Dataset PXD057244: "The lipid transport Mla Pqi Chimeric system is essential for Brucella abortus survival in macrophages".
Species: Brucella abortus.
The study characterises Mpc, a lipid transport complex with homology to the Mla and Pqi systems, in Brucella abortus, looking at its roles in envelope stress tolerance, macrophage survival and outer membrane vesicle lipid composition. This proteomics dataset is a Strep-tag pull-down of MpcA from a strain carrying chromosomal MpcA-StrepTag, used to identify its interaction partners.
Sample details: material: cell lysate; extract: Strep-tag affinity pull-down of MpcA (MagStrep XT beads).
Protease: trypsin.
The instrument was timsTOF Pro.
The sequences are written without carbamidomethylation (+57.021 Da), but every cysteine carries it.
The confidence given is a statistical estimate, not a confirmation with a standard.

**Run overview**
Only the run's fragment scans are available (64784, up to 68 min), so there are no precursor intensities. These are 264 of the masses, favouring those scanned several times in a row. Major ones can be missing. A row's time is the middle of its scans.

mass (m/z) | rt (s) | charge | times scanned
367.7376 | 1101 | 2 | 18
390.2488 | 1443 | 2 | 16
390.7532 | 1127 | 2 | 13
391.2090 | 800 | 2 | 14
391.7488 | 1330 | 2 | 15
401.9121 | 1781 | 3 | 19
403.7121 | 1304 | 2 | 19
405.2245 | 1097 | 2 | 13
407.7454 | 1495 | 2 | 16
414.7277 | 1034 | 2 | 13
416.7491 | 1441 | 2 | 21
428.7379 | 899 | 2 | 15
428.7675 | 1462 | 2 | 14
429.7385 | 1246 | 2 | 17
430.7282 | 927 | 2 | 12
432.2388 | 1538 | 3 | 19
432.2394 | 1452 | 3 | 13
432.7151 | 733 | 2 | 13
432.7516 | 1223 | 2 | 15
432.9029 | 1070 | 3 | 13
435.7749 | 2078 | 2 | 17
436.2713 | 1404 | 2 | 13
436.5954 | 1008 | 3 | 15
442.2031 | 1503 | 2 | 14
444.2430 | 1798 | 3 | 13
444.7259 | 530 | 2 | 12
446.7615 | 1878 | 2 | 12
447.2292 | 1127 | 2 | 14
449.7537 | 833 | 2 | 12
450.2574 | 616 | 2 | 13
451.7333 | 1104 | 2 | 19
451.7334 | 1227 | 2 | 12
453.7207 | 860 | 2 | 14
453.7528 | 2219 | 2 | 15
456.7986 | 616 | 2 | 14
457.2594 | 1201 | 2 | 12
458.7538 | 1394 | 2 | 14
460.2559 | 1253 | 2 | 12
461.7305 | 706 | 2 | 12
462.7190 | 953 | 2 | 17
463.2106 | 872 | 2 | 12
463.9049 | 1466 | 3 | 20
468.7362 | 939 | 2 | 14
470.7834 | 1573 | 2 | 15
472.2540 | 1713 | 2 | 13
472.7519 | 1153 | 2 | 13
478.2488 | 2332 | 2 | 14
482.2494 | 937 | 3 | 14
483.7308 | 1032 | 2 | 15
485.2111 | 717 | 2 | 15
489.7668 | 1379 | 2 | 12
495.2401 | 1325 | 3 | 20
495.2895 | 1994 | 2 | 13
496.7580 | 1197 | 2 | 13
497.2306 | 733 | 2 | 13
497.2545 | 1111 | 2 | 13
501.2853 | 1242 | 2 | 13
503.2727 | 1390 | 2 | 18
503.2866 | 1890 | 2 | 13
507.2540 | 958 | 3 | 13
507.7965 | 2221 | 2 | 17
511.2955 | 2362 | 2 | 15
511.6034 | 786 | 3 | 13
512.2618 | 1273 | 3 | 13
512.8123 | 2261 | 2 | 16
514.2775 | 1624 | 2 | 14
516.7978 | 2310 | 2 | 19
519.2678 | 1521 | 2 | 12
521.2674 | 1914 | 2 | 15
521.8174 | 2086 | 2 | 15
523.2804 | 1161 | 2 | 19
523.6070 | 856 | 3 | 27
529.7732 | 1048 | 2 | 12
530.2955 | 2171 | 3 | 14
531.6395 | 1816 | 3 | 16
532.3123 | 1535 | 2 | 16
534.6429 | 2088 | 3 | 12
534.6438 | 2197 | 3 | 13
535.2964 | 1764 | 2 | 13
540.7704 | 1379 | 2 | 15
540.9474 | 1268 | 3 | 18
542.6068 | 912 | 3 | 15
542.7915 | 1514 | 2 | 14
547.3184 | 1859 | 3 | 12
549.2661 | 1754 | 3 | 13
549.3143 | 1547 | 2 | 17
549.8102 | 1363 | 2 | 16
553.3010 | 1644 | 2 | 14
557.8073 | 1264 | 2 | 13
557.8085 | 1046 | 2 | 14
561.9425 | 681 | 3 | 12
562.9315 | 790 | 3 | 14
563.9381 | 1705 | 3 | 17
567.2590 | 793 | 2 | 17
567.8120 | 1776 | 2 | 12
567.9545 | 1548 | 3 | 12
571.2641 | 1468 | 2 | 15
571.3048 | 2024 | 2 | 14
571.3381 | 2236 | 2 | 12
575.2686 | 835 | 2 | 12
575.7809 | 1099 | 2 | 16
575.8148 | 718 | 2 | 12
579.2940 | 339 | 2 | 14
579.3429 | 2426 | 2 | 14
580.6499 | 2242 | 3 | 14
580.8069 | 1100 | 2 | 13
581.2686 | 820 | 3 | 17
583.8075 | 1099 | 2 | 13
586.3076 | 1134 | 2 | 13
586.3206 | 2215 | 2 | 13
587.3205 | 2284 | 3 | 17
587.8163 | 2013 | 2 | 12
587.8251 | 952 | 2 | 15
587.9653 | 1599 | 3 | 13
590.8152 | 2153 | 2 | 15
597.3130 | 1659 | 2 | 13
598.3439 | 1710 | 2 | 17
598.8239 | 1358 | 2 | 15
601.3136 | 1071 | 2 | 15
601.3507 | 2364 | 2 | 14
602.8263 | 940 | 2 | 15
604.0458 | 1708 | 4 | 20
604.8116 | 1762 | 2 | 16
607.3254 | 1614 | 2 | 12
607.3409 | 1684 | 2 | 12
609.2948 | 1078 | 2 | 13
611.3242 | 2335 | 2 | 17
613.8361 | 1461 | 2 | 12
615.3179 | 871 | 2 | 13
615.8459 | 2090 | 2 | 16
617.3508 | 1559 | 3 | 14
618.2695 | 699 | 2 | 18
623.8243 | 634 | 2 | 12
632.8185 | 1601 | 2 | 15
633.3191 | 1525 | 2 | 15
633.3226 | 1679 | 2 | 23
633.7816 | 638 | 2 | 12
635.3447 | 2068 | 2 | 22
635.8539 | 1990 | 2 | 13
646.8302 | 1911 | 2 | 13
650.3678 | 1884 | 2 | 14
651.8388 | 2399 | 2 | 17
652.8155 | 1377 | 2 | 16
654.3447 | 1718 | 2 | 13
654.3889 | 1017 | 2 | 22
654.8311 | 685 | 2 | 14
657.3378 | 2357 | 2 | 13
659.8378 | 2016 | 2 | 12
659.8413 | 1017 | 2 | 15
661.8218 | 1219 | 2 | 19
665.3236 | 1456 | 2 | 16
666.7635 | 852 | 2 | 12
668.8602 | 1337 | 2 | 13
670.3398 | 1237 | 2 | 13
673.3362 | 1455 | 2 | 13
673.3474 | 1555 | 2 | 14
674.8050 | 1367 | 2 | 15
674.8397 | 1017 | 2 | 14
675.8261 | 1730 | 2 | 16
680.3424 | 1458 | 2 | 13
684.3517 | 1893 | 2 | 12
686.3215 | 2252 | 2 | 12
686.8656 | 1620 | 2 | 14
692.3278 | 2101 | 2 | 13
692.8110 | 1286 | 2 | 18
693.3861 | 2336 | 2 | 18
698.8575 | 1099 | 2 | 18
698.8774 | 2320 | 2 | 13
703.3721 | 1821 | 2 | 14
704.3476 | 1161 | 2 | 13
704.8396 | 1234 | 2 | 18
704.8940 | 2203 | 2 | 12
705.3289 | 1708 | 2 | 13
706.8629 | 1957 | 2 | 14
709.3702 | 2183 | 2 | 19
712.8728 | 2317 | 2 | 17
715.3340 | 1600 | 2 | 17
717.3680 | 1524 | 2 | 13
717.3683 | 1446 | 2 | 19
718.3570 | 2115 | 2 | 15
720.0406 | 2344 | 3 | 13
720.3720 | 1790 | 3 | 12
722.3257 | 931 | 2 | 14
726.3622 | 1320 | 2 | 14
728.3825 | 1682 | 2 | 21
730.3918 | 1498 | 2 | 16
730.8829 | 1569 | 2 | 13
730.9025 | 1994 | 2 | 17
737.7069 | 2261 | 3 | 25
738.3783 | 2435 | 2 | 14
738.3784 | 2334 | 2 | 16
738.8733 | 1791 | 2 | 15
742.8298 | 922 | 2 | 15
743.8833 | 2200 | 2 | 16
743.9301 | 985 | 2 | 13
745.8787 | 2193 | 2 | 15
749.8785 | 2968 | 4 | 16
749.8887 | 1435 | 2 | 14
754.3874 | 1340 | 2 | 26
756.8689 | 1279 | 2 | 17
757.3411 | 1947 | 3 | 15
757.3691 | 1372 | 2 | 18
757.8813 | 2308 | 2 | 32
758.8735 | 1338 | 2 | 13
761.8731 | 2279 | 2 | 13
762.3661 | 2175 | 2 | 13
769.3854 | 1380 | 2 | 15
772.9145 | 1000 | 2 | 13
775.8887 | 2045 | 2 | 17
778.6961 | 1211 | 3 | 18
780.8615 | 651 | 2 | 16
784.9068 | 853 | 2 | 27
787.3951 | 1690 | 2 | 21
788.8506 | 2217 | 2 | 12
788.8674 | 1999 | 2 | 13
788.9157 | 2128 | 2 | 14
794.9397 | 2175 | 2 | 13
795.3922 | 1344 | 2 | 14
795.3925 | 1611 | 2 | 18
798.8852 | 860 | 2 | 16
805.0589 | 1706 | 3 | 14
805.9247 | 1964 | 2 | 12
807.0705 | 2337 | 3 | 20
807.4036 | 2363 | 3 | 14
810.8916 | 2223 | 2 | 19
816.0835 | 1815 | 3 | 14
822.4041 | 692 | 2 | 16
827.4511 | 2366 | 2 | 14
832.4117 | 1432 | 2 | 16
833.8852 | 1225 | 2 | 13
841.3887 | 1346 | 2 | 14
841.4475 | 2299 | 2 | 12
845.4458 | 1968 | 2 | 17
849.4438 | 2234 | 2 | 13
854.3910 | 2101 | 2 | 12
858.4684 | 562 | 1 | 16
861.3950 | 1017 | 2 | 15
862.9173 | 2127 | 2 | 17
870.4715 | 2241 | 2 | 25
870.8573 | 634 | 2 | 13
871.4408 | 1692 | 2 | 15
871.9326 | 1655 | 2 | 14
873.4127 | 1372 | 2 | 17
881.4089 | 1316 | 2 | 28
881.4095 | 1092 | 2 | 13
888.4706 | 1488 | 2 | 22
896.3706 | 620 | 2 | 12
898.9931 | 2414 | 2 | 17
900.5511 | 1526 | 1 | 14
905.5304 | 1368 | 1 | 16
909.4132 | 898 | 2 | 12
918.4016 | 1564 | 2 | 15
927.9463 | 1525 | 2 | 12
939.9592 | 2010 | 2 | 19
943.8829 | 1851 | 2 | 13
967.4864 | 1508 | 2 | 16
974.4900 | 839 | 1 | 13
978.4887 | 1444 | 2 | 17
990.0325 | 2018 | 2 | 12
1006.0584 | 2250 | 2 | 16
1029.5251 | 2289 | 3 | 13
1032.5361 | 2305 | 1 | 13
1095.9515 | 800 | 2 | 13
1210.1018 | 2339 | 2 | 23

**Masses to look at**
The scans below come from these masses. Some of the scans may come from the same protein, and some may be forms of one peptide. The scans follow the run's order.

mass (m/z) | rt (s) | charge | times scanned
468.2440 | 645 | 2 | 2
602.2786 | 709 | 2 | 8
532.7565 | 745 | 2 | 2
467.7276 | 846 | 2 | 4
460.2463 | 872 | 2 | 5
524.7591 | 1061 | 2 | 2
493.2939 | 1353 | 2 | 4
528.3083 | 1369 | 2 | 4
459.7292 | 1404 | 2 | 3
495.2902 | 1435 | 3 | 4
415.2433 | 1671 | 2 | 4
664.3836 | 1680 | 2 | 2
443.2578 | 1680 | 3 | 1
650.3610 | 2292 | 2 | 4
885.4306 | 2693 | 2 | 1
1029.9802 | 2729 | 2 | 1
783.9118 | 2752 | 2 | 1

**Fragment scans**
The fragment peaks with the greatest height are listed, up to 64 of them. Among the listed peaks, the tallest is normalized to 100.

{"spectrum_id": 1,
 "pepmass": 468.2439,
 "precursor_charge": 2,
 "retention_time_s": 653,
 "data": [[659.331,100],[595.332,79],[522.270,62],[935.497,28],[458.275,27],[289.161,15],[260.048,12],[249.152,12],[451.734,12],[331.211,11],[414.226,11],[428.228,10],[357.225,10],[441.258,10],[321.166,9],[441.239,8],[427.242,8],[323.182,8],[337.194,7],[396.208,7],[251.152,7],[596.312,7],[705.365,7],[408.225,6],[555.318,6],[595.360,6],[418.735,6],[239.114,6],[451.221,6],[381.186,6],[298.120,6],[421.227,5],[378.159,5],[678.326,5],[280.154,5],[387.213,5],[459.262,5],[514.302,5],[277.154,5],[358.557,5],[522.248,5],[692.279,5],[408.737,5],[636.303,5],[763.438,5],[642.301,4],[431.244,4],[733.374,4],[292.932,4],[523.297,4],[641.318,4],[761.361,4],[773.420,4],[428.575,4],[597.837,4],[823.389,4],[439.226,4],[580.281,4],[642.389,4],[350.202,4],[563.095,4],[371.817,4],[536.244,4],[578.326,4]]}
Assignments:
m/z 277.154: b2
m/z 321.166: y5-H2O++
m/z 357.225: y3-CH4SO
m/z 381.186: b6++
m/z 396.208: b3-H2O
m/z 421.227: y3
m/z 458.275: y4-CH4SO
m/z 522.270: y4
m/z 595.332: y5-CH4SO
m/z 641.318: y5-H2O
m/z 642.301: y5-NH3
m/z 659.331: y5
m/z 733.374: a6
m/z 761.361: b6
Candidate sequences:
- YLHTM(ox)VR	95%

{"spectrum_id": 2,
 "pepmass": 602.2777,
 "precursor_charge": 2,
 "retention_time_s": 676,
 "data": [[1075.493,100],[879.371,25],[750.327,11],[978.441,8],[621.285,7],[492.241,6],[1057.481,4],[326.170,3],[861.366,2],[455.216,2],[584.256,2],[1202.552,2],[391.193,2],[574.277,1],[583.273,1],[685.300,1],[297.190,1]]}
Assignments:
m/z 326.170: internal PVE
m/z 391.193: y3
m/z 455.216: internal PVEE
m/z 492.241: y4
m/z 583.273: b6
m/z 584.256: internal PVEEE
m/z 621.285: y5
m/z 685.300: internal PVEEET
m/z 750.327: y6
m/z 861.366: y7-H2O
m/z 879.371: y7
m/z 978.441: y8
m/z 1057.481: y9-H2O
m/z 1075.493: y9
Candidate sequences:
- GAPVEEETSER	99%

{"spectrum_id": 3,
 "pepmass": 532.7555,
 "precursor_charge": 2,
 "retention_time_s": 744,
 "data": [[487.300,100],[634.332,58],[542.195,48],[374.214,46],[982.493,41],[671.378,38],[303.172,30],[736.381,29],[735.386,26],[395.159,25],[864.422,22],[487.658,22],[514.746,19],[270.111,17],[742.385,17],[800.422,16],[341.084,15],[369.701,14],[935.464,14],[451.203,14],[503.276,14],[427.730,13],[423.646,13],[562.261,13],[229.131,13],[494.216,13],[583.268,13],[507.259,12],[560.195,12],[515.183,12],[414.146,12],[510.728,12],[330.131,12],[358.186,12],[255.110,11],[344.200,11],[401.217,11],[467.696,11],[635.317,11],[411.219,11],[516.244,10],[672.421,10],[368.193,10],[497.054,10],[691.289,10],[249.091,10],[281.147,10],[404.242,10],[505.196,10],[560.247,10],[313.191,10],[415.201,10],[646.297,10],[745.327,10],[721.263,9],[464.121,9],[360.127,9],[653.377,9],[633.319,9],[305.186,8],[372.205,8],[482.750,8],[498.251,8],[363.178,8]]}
Assignments:
m/z 303.172: y3
m/z 330.131: b3
m/z 368.193: y7++
m/z 374.214: y4
m/z 487.300: y5
m/z 560.195: b5-H2O
m/z 634.332: y6
m/z 671.378: y7-CH4SO
m/z 691.289: b6
m/z 735.386: y7
m/z 800.422: y8-CH4SO
m/z 864.422: y8
m/z 935.464: y9
Candidate sequences:
- EAETM(ox)IAAGR	99%

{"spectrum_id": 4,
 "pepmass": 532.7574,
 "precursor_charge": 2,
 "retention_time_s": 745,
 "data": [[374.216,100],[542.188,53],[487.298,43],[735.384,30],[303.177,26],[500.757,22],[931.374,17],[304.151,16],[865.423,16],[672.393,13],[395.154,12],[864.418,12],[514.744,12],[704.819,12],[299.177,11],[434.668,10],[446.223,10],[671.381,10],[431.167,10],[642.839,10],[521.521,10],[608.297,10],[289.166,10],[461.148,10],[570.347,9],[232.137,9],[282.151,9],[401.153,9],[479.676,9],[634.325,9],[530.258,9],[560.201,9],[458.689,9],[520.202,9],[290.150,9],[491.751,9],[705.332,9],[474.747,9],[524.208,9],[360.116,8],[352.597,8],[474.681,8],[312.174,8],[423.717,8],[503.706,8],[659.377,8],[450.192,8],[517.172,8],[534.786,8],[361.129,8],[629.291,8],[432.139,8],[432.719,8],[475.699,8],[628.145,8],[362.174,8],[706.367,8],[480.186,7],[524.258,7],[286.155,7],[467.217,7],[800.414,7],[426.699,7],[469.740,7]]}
The same precursor as scan 3 and at about the same time. Recurring here: that scan's y3, y4, y5, y6, y7 and y8.
Assignments:
m/z 232.137: y2
m/z 286.155: y3-NH3
m/z 303.177: y3
m/z 362.174: internal TM(ox)I
m/z 374.216: y4
m/z 423.717: y8-H2O++
m/z 432.719: y8++
m/z 487.298: y5
m/z 500.757: prec-CH4SO++
m/z 560.201: b5-H2O
m/z 634.325: y6
m/z 671.381: y7-CH4SO
m/z 735.384: y7
m/z 864.418: y8
Candidate sequences:
- EAETM(ox)IAAGR	99%

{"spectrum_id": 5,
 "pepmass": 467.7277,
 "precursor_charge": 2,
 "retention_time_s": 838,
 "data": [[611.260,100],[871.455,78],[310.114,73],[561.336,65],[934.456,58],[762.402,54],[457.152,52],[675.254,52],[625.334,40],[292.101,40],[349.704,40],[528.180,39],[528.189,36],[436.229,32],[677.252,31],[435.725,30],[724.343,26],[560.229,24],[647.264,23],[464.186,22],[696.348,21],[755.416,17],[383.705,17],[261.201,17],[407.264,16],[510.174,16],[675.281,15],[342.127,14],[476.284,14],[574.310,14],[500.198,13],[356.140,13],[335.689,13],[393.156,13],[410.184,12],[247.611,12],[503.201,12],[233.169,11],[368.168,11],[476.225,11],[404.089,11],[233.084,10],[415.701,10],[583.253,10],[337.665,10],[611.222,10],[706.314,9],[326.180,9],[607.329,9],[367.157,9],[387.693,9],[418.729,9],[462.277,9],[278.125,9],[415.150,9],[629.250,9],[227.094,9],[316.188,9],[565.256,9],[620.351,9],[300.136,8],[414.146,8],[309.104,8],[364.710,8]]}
Assignments:
m/z 292.101: b3-H2O
m/z 310.114: b3
m/z 356.140: internal HM(ox)A
m/z 407.264: y3
m/z 435.725: prec-CH4SO++
m/z 436.229: prec-CH4SO++ M+1
m/z 457.152: b4
m/z 464.186: b5-CH4SO
m/z 510.174: b5-H2O
m/z 528.189: b5
m/z 561.336: y5-CH4SO
m/z 611.260: b6-CH4SO
m/z 625.334: y5
m/z 647.264: a6
m/z 675.254: b6
m/z 724.343: b7-CH4SO
m/z 755.416: y7-CH4SO
m/z 762.402: y6
Candidate sequences:
- DGHM(ox)AFIK	99%

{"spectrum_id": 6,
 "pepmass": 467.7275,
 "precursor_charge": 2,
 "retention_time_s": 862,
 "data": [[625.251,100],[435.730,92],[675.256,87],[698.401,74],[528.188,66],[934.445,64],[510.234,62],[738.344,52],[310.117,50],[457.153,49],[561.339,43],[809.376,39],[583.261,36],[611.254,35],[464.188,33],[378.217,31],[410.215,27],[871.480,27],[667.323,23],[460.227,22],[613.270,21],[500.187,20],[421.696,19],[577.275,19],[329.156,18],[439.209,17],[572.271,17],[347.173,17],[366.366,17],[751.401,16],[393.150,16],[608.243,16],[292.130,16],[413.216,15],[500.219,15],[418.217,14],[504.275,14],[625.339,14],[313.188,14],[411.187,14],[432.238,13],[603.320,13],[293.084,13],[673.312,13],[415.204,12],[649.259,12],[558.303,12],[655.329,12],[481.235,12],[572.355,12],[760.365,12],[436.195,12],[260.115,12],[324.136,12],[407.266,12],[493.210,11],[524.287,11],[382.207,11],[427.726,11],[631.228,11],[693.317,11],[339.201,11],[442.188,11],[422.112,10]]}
Same precursor as scan 5 and at about the same time. The peaks in common include that scan's b3, b4, b5, b6, y3 and y5.
Assignments:
m/z 310.117: b3
m/z 378.217: y7-CH4SO++
m/z 393.150: b4-CH4SO
m/z 407.266: y3
m/z 410.215: y7++
m/z 435.730: prec-CH4SO++
m/z 457.153: b4
m/z 464.188: b5-CH4SO
m/z 528.188: b5
m/z 561.339: y5-CH4SO
m/z 625.339: y5
m/z 675.256: b6
m/z 698.401: y6-CH4SO
m/z 934.445: prec
Candidate sequences:
- DGHM(ox)AFIK	99%

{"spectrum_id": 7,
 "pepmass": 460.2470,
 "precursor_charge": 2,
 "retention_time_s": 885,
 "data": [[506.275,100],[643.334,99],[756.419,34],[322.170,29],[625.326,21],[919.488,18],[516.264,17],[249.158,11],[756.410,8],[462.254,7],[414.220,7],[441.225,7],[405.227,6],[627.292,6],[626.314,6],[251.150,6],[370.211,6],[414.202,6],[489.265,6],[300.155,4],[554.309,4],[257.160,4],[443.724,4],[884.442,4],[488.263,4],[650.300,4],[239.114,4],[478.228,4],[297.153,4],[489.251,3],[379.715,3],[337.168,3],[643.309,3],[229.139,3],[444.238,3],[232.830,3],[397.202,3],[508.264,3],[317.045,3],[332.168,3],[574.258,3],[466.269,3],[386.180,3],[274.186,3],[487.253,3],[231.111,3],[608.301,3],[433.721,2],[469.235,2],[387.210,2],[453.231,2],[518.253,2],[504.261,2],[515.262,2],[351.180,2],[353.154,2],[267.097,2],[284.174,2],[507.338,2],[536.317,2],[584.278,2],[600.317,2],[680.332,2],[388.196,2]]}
Compared with scan 1, the neutral mass is about 15.99 Da lighter. Shifted by that mass: that scan's y3 to 405.227, y4 to 506.275, y5 to 643.334.
Assignments:
m/z 239.114: internal HT
m/z 249.158: a2
m/z 251.150: internal LH
m/z 257.160: y2-NH3
m/z 274.186: y2
m/z 322.170: y5++
m/z 388.196: y3-NH3
m/z 405.227: y3
m/z 488.263: y4-H2O
m/z 489.251: y4-NH3
m/z 506.275: y4
m/z 515.262: b4
m/z 625.326: y5-H2O
m/z 626.314: y5-NH3
m/z 643.334: y5
m/z 756.419: y6
Candidate sequences:
- YLHTMVR	99%

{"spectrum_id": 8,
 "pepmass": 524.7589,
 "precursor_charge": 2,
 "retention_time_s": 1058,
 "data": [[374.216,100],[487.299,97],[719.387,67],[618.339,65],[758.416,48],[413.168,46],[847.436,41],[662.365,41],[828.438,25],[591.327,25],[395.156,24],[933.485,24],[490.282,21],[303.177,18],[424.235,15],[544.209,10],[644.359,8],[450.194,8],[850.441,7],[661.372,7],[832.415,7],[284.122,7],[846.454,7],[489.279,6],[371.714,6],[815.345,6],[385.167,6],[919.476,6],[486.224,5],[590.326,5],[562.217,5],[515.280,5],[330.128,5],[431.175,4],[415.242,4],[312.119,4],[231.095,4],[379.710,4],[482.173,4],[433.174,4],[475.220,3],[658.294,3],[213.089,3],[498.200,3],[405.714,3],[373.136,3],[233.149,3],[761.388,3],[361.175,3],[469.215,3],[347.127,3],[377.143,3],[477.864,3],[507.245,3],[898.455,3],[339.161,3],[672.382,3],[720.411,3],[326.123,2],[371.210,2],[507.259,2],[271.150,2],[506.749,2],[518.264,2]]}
Relative to scan 3, the neutral mass is about 15.99 Da lighter. Shared peaks include scan 3's b3, y3, y4 and y5. Moved by the same mass: that scan's y6 to 618.339, y7 to 719.387, y9 to 919.476.
Assignments:
m/z 303.177: y3
m/z 312.119: b3-H2O
m/z 330.128: b3
m/z 374.216: y4
m/z 413.168: b4-H2O
m/z 431.175: b4
m/z 433.174: internal AETM
m/z 475.220: internal ETMI
m/z 487.299: y5
m/z 544.209: b5-H2O
m/z 562.217: b5
m/z 618.339: y6
m/z 719.387: y7
m/z 919.476: y9
Candidate sequences:
- EAETMIAAGR	99%

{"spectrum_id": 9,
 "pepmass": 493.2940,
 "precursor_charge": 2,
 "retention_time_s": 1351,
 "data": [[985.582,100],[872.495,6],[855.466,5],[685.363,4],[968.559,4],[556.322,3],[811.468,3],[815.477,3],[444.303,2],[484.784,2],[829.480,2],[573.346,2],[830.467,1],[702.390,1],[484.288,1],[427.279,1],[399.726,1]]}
Assignments:
m/z 399.726: y6-NH3++
m/z 427.279: y3-NH3
m/z 444.303: y3
m/z 484.288: prec-H2O++
m/z 484.784: prec-NH3++
m/z 556.322: y4-NH3
m/z 573.346: y4
m/z 685.363: y5-NH3
m/z 702.390: y5
m/z 811.468: b7
m/z 815.477: y6
m/z 855.466: y7-NH3
m/z 872.495: y7
m/z 985.582: prec
Candidate sequences:
- LGLEEIRR	99%

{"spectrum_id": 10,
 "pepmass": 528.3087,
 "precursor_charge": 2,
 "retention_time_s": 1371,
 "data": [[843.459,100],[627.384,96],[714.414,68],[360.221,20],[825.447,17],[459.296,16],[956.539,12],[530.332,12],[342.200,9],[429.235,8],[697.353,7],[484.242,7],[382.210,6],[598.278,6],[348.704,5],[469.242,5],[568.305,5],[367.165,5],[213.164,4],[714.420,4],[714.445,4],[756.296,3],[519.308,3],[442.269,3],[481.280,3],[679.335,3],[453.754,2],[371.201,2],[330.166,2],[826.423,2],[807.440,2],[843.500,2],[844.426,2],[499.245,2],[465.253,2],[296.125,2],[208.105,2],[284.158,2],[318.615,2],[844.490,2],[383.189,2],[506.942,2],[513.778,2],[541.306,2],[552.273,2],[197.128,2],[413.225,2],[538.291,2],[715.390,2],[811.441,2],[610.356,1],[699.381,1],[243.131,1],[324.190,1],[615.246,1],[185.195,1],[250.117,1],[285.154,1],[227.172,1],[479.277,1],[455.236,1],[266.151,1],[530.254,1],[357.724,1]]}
Assignments:
m/z 213.164: b2
m/z 285.154: internal AVN
m/z 324.190: b3-H2O
m/z 330.166: internal LES
m/z 342.200: b3
m/z 348.704: y7-H2O++
m/z 360.221: y3
m/z 382.210: internal PAVN
m/z 413.225: y8-H2O++
m/z 429.235: b4
m/z 442.269: y4-NH3
m/z 459.296: y4
m/z 481.280: internal PAVNV
m/z 519.308: prec-H2O++
m/z 530.332: y5
m/z 610.356: y6-NH3
m/z 627.384: y6
m/z 714.414: y7
m/z 825.447: y8-H2O
m/z 826.423: y8-NH3
m/z 843.459: y8
m/z 956.539: y9
Candidate sequences:
- VLESPAVNVK	99%

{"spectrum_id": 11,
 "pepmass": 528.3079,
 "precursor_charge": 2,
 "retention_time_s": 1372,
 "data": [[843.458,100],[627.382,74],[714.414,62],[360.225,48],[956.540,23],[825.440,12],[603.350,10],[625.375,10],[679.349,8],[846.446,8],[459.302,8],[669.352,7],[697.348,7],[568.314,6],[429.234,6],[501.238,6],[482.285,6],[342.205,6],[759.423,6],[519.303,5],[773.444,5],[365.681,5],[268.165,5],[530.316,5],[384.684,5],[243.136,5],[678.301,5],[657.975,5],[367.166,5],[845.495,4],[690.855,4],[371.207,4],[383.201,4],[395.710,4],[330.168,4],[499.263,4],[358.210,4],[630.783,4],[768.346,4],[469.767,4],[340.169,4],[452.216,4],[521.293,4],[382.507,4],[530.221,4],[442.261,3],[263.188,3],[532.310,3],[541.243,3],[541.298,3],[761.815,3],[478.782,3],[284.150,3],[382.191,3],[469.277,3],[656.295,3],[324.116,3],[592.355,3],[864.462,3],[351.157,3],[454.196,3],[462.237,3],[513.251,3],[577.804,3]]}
The same precursor as scan 10 and at about the same time. The peaks in common include that scan's b3, b4, y3, y6, y7, y8 and y9.
Assignments:
m/z 243.136: internal LE
m/z 268.165: internal PAV
m/z 330.168: internal LES
m/z 342.205: b3
m/z 360.225: y3
m/z 429.234: b4
m/z 442.261: y4-NH3
m/z 469.767: y9-H2O++
m/z 519.303: prec-H2O++
m/z 627.382: y6
m/z 714.414: y7
m/z 825.440: y8-H2O
m/z 843.458: y8
m/z 956.540: y9
Candidate sequences:
- VLESPAVNVK	99%

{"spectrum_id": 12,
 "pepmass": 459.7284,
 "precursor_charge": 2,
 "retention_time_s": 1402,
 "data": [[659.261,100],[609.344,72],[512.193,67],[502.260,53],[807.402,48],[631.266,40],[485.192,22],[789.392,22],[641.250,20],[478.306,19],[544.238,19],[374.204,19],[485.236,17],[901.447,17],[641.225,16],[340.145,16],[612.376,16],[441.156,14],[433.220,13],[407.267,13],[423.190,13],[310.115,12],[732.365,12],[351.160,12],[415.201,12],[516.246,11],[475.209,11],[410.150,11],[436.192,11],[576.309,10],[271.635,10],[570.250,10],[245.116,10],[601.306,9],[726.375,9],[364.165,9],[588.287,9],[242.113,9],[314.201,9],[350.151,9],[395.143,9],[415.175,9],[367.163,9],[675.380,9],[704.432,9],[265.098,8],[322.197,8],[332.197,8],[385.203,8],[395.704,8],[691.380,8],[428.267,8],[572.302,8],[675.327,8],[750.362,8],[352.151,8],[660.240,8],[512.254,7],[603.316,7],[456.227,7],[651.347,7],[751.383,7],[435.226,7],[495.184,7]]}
Against scan 6, this peptide measures about 16.00 Da lighter. The peaks in common include that scan's b3 and y3. Moved by the same mass: scan 6's b4 to 441.156, b5 to 512.193, b6 to 659.261, y5 to 609.344.
Assignments:
m/z 310.115: b3
m/z 332.197: internal AFI
m/z 340.145: internal HMA
m/z 350.151: internal MAF
m/z 407.267: y3
m/z 441.156: b4
m/z 478.306: y4
m/z 512.193: b5
m/z 609.344: y5
m/z 631.266: a6
m/z 641.250: b6-H2O
m/z 659.261: b6
Candidate sequences:
- DGHMAFIK	98%

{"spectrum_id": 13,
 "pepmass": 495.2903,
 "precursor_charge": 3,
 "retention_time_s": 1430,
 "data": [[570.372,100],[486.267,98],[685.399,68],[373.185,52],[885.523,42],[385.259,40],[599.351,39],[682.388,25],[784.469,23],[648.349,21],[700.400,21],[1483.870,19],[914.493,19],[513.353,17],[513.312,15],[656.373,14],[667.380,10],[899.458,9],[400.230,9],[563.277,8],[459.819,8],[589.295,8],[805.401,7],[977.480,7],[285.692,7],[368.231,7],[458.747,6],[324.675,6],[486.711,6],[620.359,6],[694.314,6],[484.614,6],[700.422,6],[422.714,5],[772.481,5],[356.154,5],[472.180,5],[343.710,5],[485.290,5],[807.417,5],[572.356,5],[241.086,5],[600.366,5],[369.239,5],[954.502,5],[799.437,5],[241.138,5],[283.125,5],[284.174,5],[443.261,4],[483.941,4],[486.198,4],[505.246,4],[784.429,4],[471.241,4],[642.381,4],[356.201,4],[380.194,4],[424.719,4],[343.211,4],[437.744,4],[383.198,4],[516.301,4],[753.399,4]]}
Assignments:
m/z 285.692: y5++
m/z 356.154: b3-NH3
m/z 368.231: y3-NH3
m/z 373.185: b3
m/z 385.259: y3
m/z 443.261: y8++
m/z 486.267: b4
m/z 513.353: y4
m/z 570.372: y5
m/z 599.351: b5
m/z 682.388: b6-H2O
m/z 685.399: y6
m/z 700.400: b6
m/z 784.469: y7
m/z 885.523: y8
m/z 914.493: b8
Candidate sequences:
- RTDIITVDGKPLR	99%

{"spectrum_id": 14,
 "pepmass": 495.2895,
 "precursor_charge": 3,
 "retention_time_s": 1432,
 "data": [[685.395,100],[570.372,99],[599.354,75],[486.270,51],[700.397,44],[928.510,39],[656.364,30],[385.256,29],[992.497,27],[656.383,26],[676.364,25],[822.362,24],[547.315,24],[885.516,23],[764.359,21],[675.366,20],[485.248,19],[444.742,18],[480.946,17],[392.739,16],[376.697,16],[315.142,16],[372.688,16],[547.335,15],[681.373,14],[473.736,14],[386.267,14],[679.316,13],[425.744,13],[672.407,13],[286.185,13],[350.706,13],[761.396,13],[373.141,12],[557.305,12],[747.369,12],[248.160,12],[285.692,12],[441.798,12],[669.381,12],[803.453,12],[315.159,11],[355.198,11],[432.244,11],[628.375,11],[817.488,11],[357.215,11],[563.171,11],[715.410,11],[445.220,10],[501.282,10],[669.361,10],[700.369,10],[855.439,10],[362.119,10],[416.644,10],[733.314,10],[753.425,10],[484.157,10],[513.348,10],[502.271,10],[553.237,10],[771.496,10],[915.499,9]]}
Same precursor as scan 13 and at about the same time. The peaks in common include that scan's b5, b6, y3, y4, y5, y5++, y6 and y8.
Assignments:
m/z 285.692: y5++
m/z 350.706: b6++
m/z 385.256: y3
m/z 392.739: y7++
m/z 486.270: b4
m/z 513.348: y4
m/z 547.335: y10-H2O++
m/z 570.372: y5
m/z 599.354: b5
m/z 672.407: a6
m/z 685.395: y6
m/z 700.397: b6
m/z 885.516: y8
Candidate sequences:
- RTDIITVDGKPLR	99%

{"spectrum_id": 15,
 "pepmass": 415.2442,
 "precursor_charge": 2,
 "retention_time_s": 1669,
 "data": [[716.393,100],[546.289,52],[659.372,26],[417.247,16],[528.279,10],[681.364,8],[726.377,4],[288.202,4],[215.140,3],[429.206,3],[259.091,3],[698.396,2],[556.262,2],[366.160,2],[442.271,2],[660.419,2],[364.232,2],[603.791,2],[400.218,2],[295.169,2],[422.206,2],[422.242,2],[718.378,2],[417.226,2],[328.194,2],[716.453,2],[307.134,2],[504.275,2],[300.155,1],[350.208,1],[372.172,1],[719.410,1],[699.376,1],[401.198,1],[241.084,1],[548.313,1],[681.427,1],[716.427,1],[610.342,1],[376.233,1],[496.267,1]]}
Compared with scan 9, the neutral mass is about 156.10 Da lighter. Shifted by that mass: scan 9's y3 to 288.202 (y2 here), y4 to 417.247 (y3 here), y5 to 546.289 (y4 here), y6 to 659.372 (y5 here), y7 to 716.393 (y6 here).
Assignments:
m/z 241.084: internal EE-H2O
m/z 259.091: internal EE
m/z 288.202: y2
m/z 300.155: internal GLE
m/z 400.218: y3-NH3
m/z 417.247: y3
m/z 528.279: y4-H2O
m/z 546.289: y4
m/z 659.372: y5
m/z 699.376: y6-NH3
m/z 716.393: y6
Candidate sequences:
- LGLEEIR	99%

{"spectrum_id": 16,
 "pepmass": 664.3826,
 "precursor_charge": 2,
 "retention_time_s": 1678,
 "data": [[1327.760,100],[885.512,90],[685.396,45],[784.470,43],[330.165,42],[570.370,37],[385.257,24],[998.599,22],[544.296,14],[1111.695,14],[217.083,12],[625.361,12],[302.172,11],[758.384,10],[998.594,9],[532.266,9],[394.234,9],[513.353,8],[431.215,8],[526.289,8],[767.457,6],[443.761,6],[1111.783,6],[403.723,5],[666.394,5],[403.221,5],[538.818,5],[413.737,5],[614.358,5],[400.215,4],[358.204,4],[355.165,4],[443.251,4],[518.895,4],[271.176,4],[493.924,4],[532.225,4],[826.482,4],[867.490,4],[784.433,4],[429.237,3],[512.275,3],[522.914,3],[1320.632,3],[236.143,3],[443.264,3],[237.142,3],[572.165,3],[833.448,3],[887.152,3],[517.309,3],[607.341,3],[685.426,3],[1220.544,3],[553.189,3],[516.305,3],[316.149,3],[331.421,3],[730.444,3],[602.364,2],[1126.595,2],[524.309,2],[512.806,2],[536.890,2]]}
Relative to scan 14, this peptide measures about 156.10 Da lighter. Shared peaks include scan 14's y3, y4, y5, y6 and y8. Moved by the same mass: that scan's b4 to 330.165 (b3 here), b5 to 443.251 (b4 here), b6 to 544.296 (b5 here).
Assignments:
m/z 217.083: b2
m/z 271.176: y2-NH3
m/z 302.172: a3
m/z 316.149: internal TVD
m/z 330.165: b3
m/z 385.257: y3
m/z 429.237: internal ITVD
m/z 443.251: b4
m/z 443.264: y8++
m/z 512.275: b10-NH3++
m/z 513.353: y4
m/z 516.305: a5
m/z 526.289: b5-H2O
m/z 544.296: b5
m/z 570.370: y5
m/z 625.361: b6-H2O
m/z 685.396: y6
m/z 758.384: b7
m/z 784.470: y7
m/z 867.490: y8-H2O
m/z 885.512: y8
m/z 998.599: y9
m/z 1111.695: y10
m/z 1327.760: prec
Candidate sequences:
- TDIITVDGKPLR	99%

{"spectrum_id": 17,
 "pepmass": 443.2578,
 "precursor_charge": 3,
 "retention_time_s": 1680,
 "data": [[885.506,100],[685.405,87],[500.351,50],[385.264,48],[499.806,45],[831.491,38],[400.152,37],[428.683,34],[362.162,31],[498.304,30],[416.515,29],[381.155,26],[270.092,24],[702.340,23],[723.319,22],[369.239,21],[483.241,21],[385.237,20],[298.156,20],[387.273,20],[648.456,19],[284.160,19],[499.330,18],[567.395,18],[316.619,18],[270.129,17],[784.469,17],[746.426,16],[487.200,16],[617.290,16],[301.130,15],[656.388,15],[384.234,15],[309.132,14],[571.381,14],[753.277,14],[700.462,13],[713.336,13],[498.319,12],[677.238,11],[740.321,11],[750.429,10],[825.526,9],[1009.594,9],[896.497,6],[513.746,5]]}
Same neutral mass as scan 16, in a different charge state and at about the same time. Shared peaks include scan 16's y6, y7 and y8.
Assignments:
m/z 499.806: y9++
m/z 685.405: y6
m/z 784.469: y7
m/z 885.506: y8
Candidate sequences:
- TDIITVDGKPLR	90%

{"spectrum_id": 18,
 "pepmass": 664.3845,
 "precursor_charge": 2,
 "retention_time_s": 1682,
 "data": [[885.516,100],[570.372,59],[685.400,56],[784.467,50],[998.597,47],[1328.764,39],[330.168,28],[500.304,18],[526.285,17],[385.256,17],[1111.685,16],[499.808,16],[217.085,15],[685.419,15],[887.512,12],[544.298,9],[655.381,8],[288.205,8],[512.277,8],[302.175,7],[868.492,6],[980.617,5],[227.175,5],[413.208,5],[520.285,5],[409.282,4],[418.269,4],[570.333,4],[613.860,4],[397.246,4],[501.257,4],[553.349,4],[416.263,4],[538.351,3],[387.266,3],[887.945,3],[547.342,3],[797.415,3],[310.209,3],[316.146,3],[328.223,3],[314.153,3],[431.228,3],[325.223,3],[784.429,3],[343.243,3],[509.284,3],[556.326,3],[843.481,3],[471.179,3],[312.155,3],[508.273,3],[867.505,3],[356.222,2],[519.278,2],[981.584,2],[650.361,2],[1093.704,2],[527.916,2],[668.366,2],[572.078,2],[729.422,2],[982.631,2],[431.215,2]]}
Same neutral mass as scan 17, in a different charge state and at about the same time. The peaks in common include scan 17's y6, y7, y8 and y9++.
Assignments:
m/z 217.085: b2
m/z 227.175: internal II
m/z 288.205: y2
m/z 302.175: a3
m/z 312.155: b3-H2O
m/z 328.223: internal IIT
m/z 330.168: b3
m/z 385.256: y3
m/z 499.808: y9++
m/z 512.277: b10-NH3++
m/z 526.285: b5-H2O
m/z 544.298: b5
m/z 547.342: y10-H2O++
m/z 553.349: y5-NH3
m/z 570.372: y5
m/z 613.860: y11++
m/z 655.381: prec-H2O++
m/z 668.366: y6-NH3
m/z 685.400: y6
m/z 784.467: y7
m/z 867.505: y8-H2O
m/z 868.492: y8-NH3
m/z 885.516: y8
m/z 981.584: y9-NH3
m/z 998.597: y9
m/z 1111.685: y10
Candidate sequences:
- TDIITVDGKPLR	99%

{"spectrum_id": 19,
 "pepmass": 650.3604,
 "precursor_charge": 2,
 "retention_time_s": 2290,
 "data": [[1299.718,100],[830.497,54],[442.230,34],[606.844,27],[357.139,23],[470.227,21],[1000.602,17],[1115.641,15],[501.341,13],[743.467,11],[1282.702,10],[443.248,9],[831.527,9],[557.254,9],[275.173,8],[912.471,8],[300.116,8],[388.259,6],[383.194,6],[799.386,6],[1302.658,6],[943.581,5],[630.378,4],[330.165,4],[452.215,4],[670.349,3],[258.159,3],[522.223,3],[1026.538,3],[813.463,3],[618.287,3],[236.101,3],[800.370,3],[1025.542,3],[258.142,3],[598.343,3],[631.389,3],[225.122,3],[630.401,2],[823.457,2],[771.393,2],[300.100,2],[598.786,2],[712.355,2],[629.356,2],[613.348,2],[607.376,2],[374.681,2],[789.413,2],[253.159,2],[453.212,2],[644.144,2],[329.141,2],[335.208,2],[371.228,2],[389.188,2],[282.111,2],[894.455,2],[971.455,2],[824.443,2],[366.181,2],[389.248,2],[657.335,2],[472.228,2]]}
Assignments:
m/z 258.142: y2-NH3
m/z 275.173: y2
m/z 282.111: b3-H2O
m/z 300.116: b3
m/z 330.165: internal SIE
m/z 357.139: b4
m/z 371.228: y3-NH3
m/z 383.194: internal PDGI
m/z 388.259: y3
m/z 442.230: a5
m/z 443.248: internal ISIE
m/z 452.215: b5-H2O
m/z 470.227: b5
m/z 501.341: y4
m/z 557.254: b6
m/z 598.343: y11-NH3++
m/z 606.844: y11++
m/z 613.348: y5-NH3
m/z 630.378: y5
m/z 670.349: b7
m/z 743.467: y6
m/z 771.393: a8
m/z 799.386: b8
m/z 813.463: y7-NH3
m/z 830.497: y7
m/z 894.455: b9-H2O
m/z 912.471: b9
m/z 943.581: y8
m/z 1000.602: y9
m/z 1025.542: b10
m/z 1026.538: b10 M+1
m/z 1115.641: y10
m/z 1299.718: prec
Candidate sequences:
- SPDGISIELIQK	99%

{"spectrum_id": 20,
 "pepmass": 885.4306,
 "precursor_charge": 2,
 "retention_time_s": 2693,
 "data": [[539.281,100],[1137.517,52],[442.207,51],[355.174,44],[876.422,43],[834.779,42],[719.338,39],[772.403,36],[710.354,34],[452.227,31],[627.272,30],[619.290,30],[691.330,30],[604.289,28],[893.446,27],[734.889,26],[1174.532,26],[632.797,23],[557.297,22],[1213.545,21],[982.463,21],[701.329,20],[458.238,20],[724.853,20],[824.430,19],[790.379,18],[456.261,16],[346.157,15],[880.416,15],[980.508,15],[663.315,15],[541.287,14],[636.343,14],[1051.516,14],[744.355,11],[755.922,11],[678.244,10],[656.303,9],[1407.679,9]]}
Assignments:
m/z 355.174: internal PWA
m/z 442.207: internal PWAS
m/z 458.238: y4-H2O
m/z 539.281: b5
m/z 636.343: b6
m/z 701.329: y6-H2O
m/z 719.338: y6
m/z 790.379: y7
m/z 876.422: prec-H2O++
m/z 893.446: b8
m/z 1051.516: b10
m/z 1213.545: y11-H2O
m/z 1407.679: b13
Candidate sequences:
- LAPQEPWASAENIGTW	90%

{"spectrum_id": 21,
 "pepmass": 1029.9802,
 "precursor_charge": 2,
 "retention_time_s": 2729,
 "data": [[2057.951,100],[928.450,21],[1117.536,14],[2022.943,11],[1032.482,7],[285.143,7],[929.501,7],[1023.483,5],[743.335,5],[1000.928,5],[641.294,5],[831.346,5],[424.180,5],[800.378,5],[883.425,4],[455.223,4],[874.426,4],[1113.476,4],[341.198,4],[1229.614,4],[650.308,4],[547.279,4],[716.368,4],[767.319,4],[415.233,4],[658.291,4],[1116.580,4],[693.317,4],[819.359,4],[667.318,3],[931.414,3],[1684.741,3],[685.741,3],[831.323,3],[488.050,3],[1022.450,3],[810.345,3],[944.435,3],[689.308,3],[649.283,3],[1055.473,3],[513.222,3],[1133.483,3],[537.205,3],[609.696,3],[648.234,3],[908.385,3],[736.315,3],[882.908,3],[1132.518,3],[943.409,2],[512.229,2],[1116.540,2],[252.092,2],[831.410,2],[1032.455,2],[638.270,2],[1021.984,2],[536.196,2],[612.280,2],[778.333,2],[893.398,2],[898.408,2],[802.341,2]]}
Assignments: none
Candidate sequences: unassigned

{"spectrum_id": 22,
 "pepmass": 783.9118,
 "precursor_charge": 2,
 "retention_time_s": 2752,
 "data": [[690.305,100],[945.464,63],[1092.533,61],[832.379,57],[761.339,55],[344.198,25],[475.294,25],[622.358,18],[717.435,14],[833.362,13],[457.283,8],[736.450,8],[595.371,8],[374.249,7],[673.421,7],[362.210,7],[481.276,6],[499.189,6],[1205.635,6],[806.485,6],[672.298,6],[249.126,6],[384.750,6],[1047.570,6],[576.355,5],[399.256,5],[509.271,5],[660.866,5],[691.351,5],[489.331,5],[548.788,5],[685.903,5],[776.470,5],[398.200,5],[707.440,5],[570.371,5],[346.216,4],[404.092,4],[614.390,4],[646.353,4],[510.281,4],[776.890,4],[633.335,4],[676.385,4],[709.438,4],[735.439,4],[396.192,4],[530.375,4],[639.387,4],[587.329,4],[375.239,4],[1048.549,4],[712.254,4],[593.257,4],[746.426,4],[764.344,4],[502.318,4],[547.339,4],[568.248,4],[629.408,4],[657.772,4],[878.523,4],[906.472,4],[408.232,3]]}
Assignments:
m/z 249.126: b2
m/z 344.198: b3-H2O
m/z 362.210: b3
m/z 457.283: b4-H2O
m/z 475.294: b4
m/z 593.257: y5
m/z 622.358: b5
m/z 672.298: y6-H2O
m/z 690.305: y6
m/z 717.435: b6-H2O
m/z 735.439: b6
m/z 761.339: y7
m/z 806.485: b7
m/z 832.379: y8
m/z 945.464: y9
m/z 1092.533: y10
m/z 1205.635: y11
Candidate sequences:
- FTLIFLAAPSDTDR	99%

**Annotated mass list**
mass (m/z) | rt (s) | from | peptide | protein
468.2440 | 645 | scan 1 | YLHTM(ox)VR | gloA
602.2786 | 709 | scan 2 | GAPVEEETSER | Pseudouridine synthase (Q579N9)
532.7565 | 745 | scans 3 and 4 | EAETM(ox)IAAGR | Pseudouridine synthase (Q579N9)
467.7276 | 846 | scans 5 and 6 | DGHM(ox)AFIK | gloA
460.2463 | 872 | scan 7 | YLHTMVR | gloA
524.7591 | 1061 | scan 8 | EAETMIAAGR | Pseudouridine synthase (Q579N9)
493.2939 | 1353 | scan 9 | LGLEEIRR | gloA
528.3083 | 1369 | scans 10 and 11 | VLESPAVNVK | Pseudouridine synthase (Q579N9)
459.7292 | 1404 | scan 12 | DGHMAFIK | gloA
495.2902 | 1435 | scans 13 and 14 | RTDIITVDGKPLR | Pseudouridine synthase (Q579N9)
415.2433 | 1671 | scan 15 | LGLEEIR | gloA
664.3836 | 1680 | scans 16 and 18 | TDIITVDGKPLR | Pseudouridine synthase (Q579N9)
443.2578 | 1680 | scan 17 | TDIITVDGKPLR | Pseudouridine synthase (Q579N9)
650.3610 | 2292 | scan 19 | SPDGISIELIQK | gloA
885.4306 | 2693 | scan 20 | LAPQEPWASAENIGTW | gloA
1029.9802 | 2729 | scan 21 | unassigned | -
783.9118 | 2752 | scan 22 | FTLIFLAAPSDTDR | gloA

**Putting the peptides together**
- Scans 1, 5, 6, 7, 9, 12, 15, 19, 20 and 22: 7 peptides of Aldoketomutase (gloA, Q57CM6). These scans cover residues 3-9, 24-31, 39-52, 108-127 and 131-146 of its 146 residues.
- Scans 2, 3, 4, 8, 10, 11, 13, 14, 16, 17 and 18: 5 peptides of Pseudouridine synthase (BruAb2_0201, Q579N9). These scans cover residues 65-75, 90-99 and 106-128 of its 581 residues.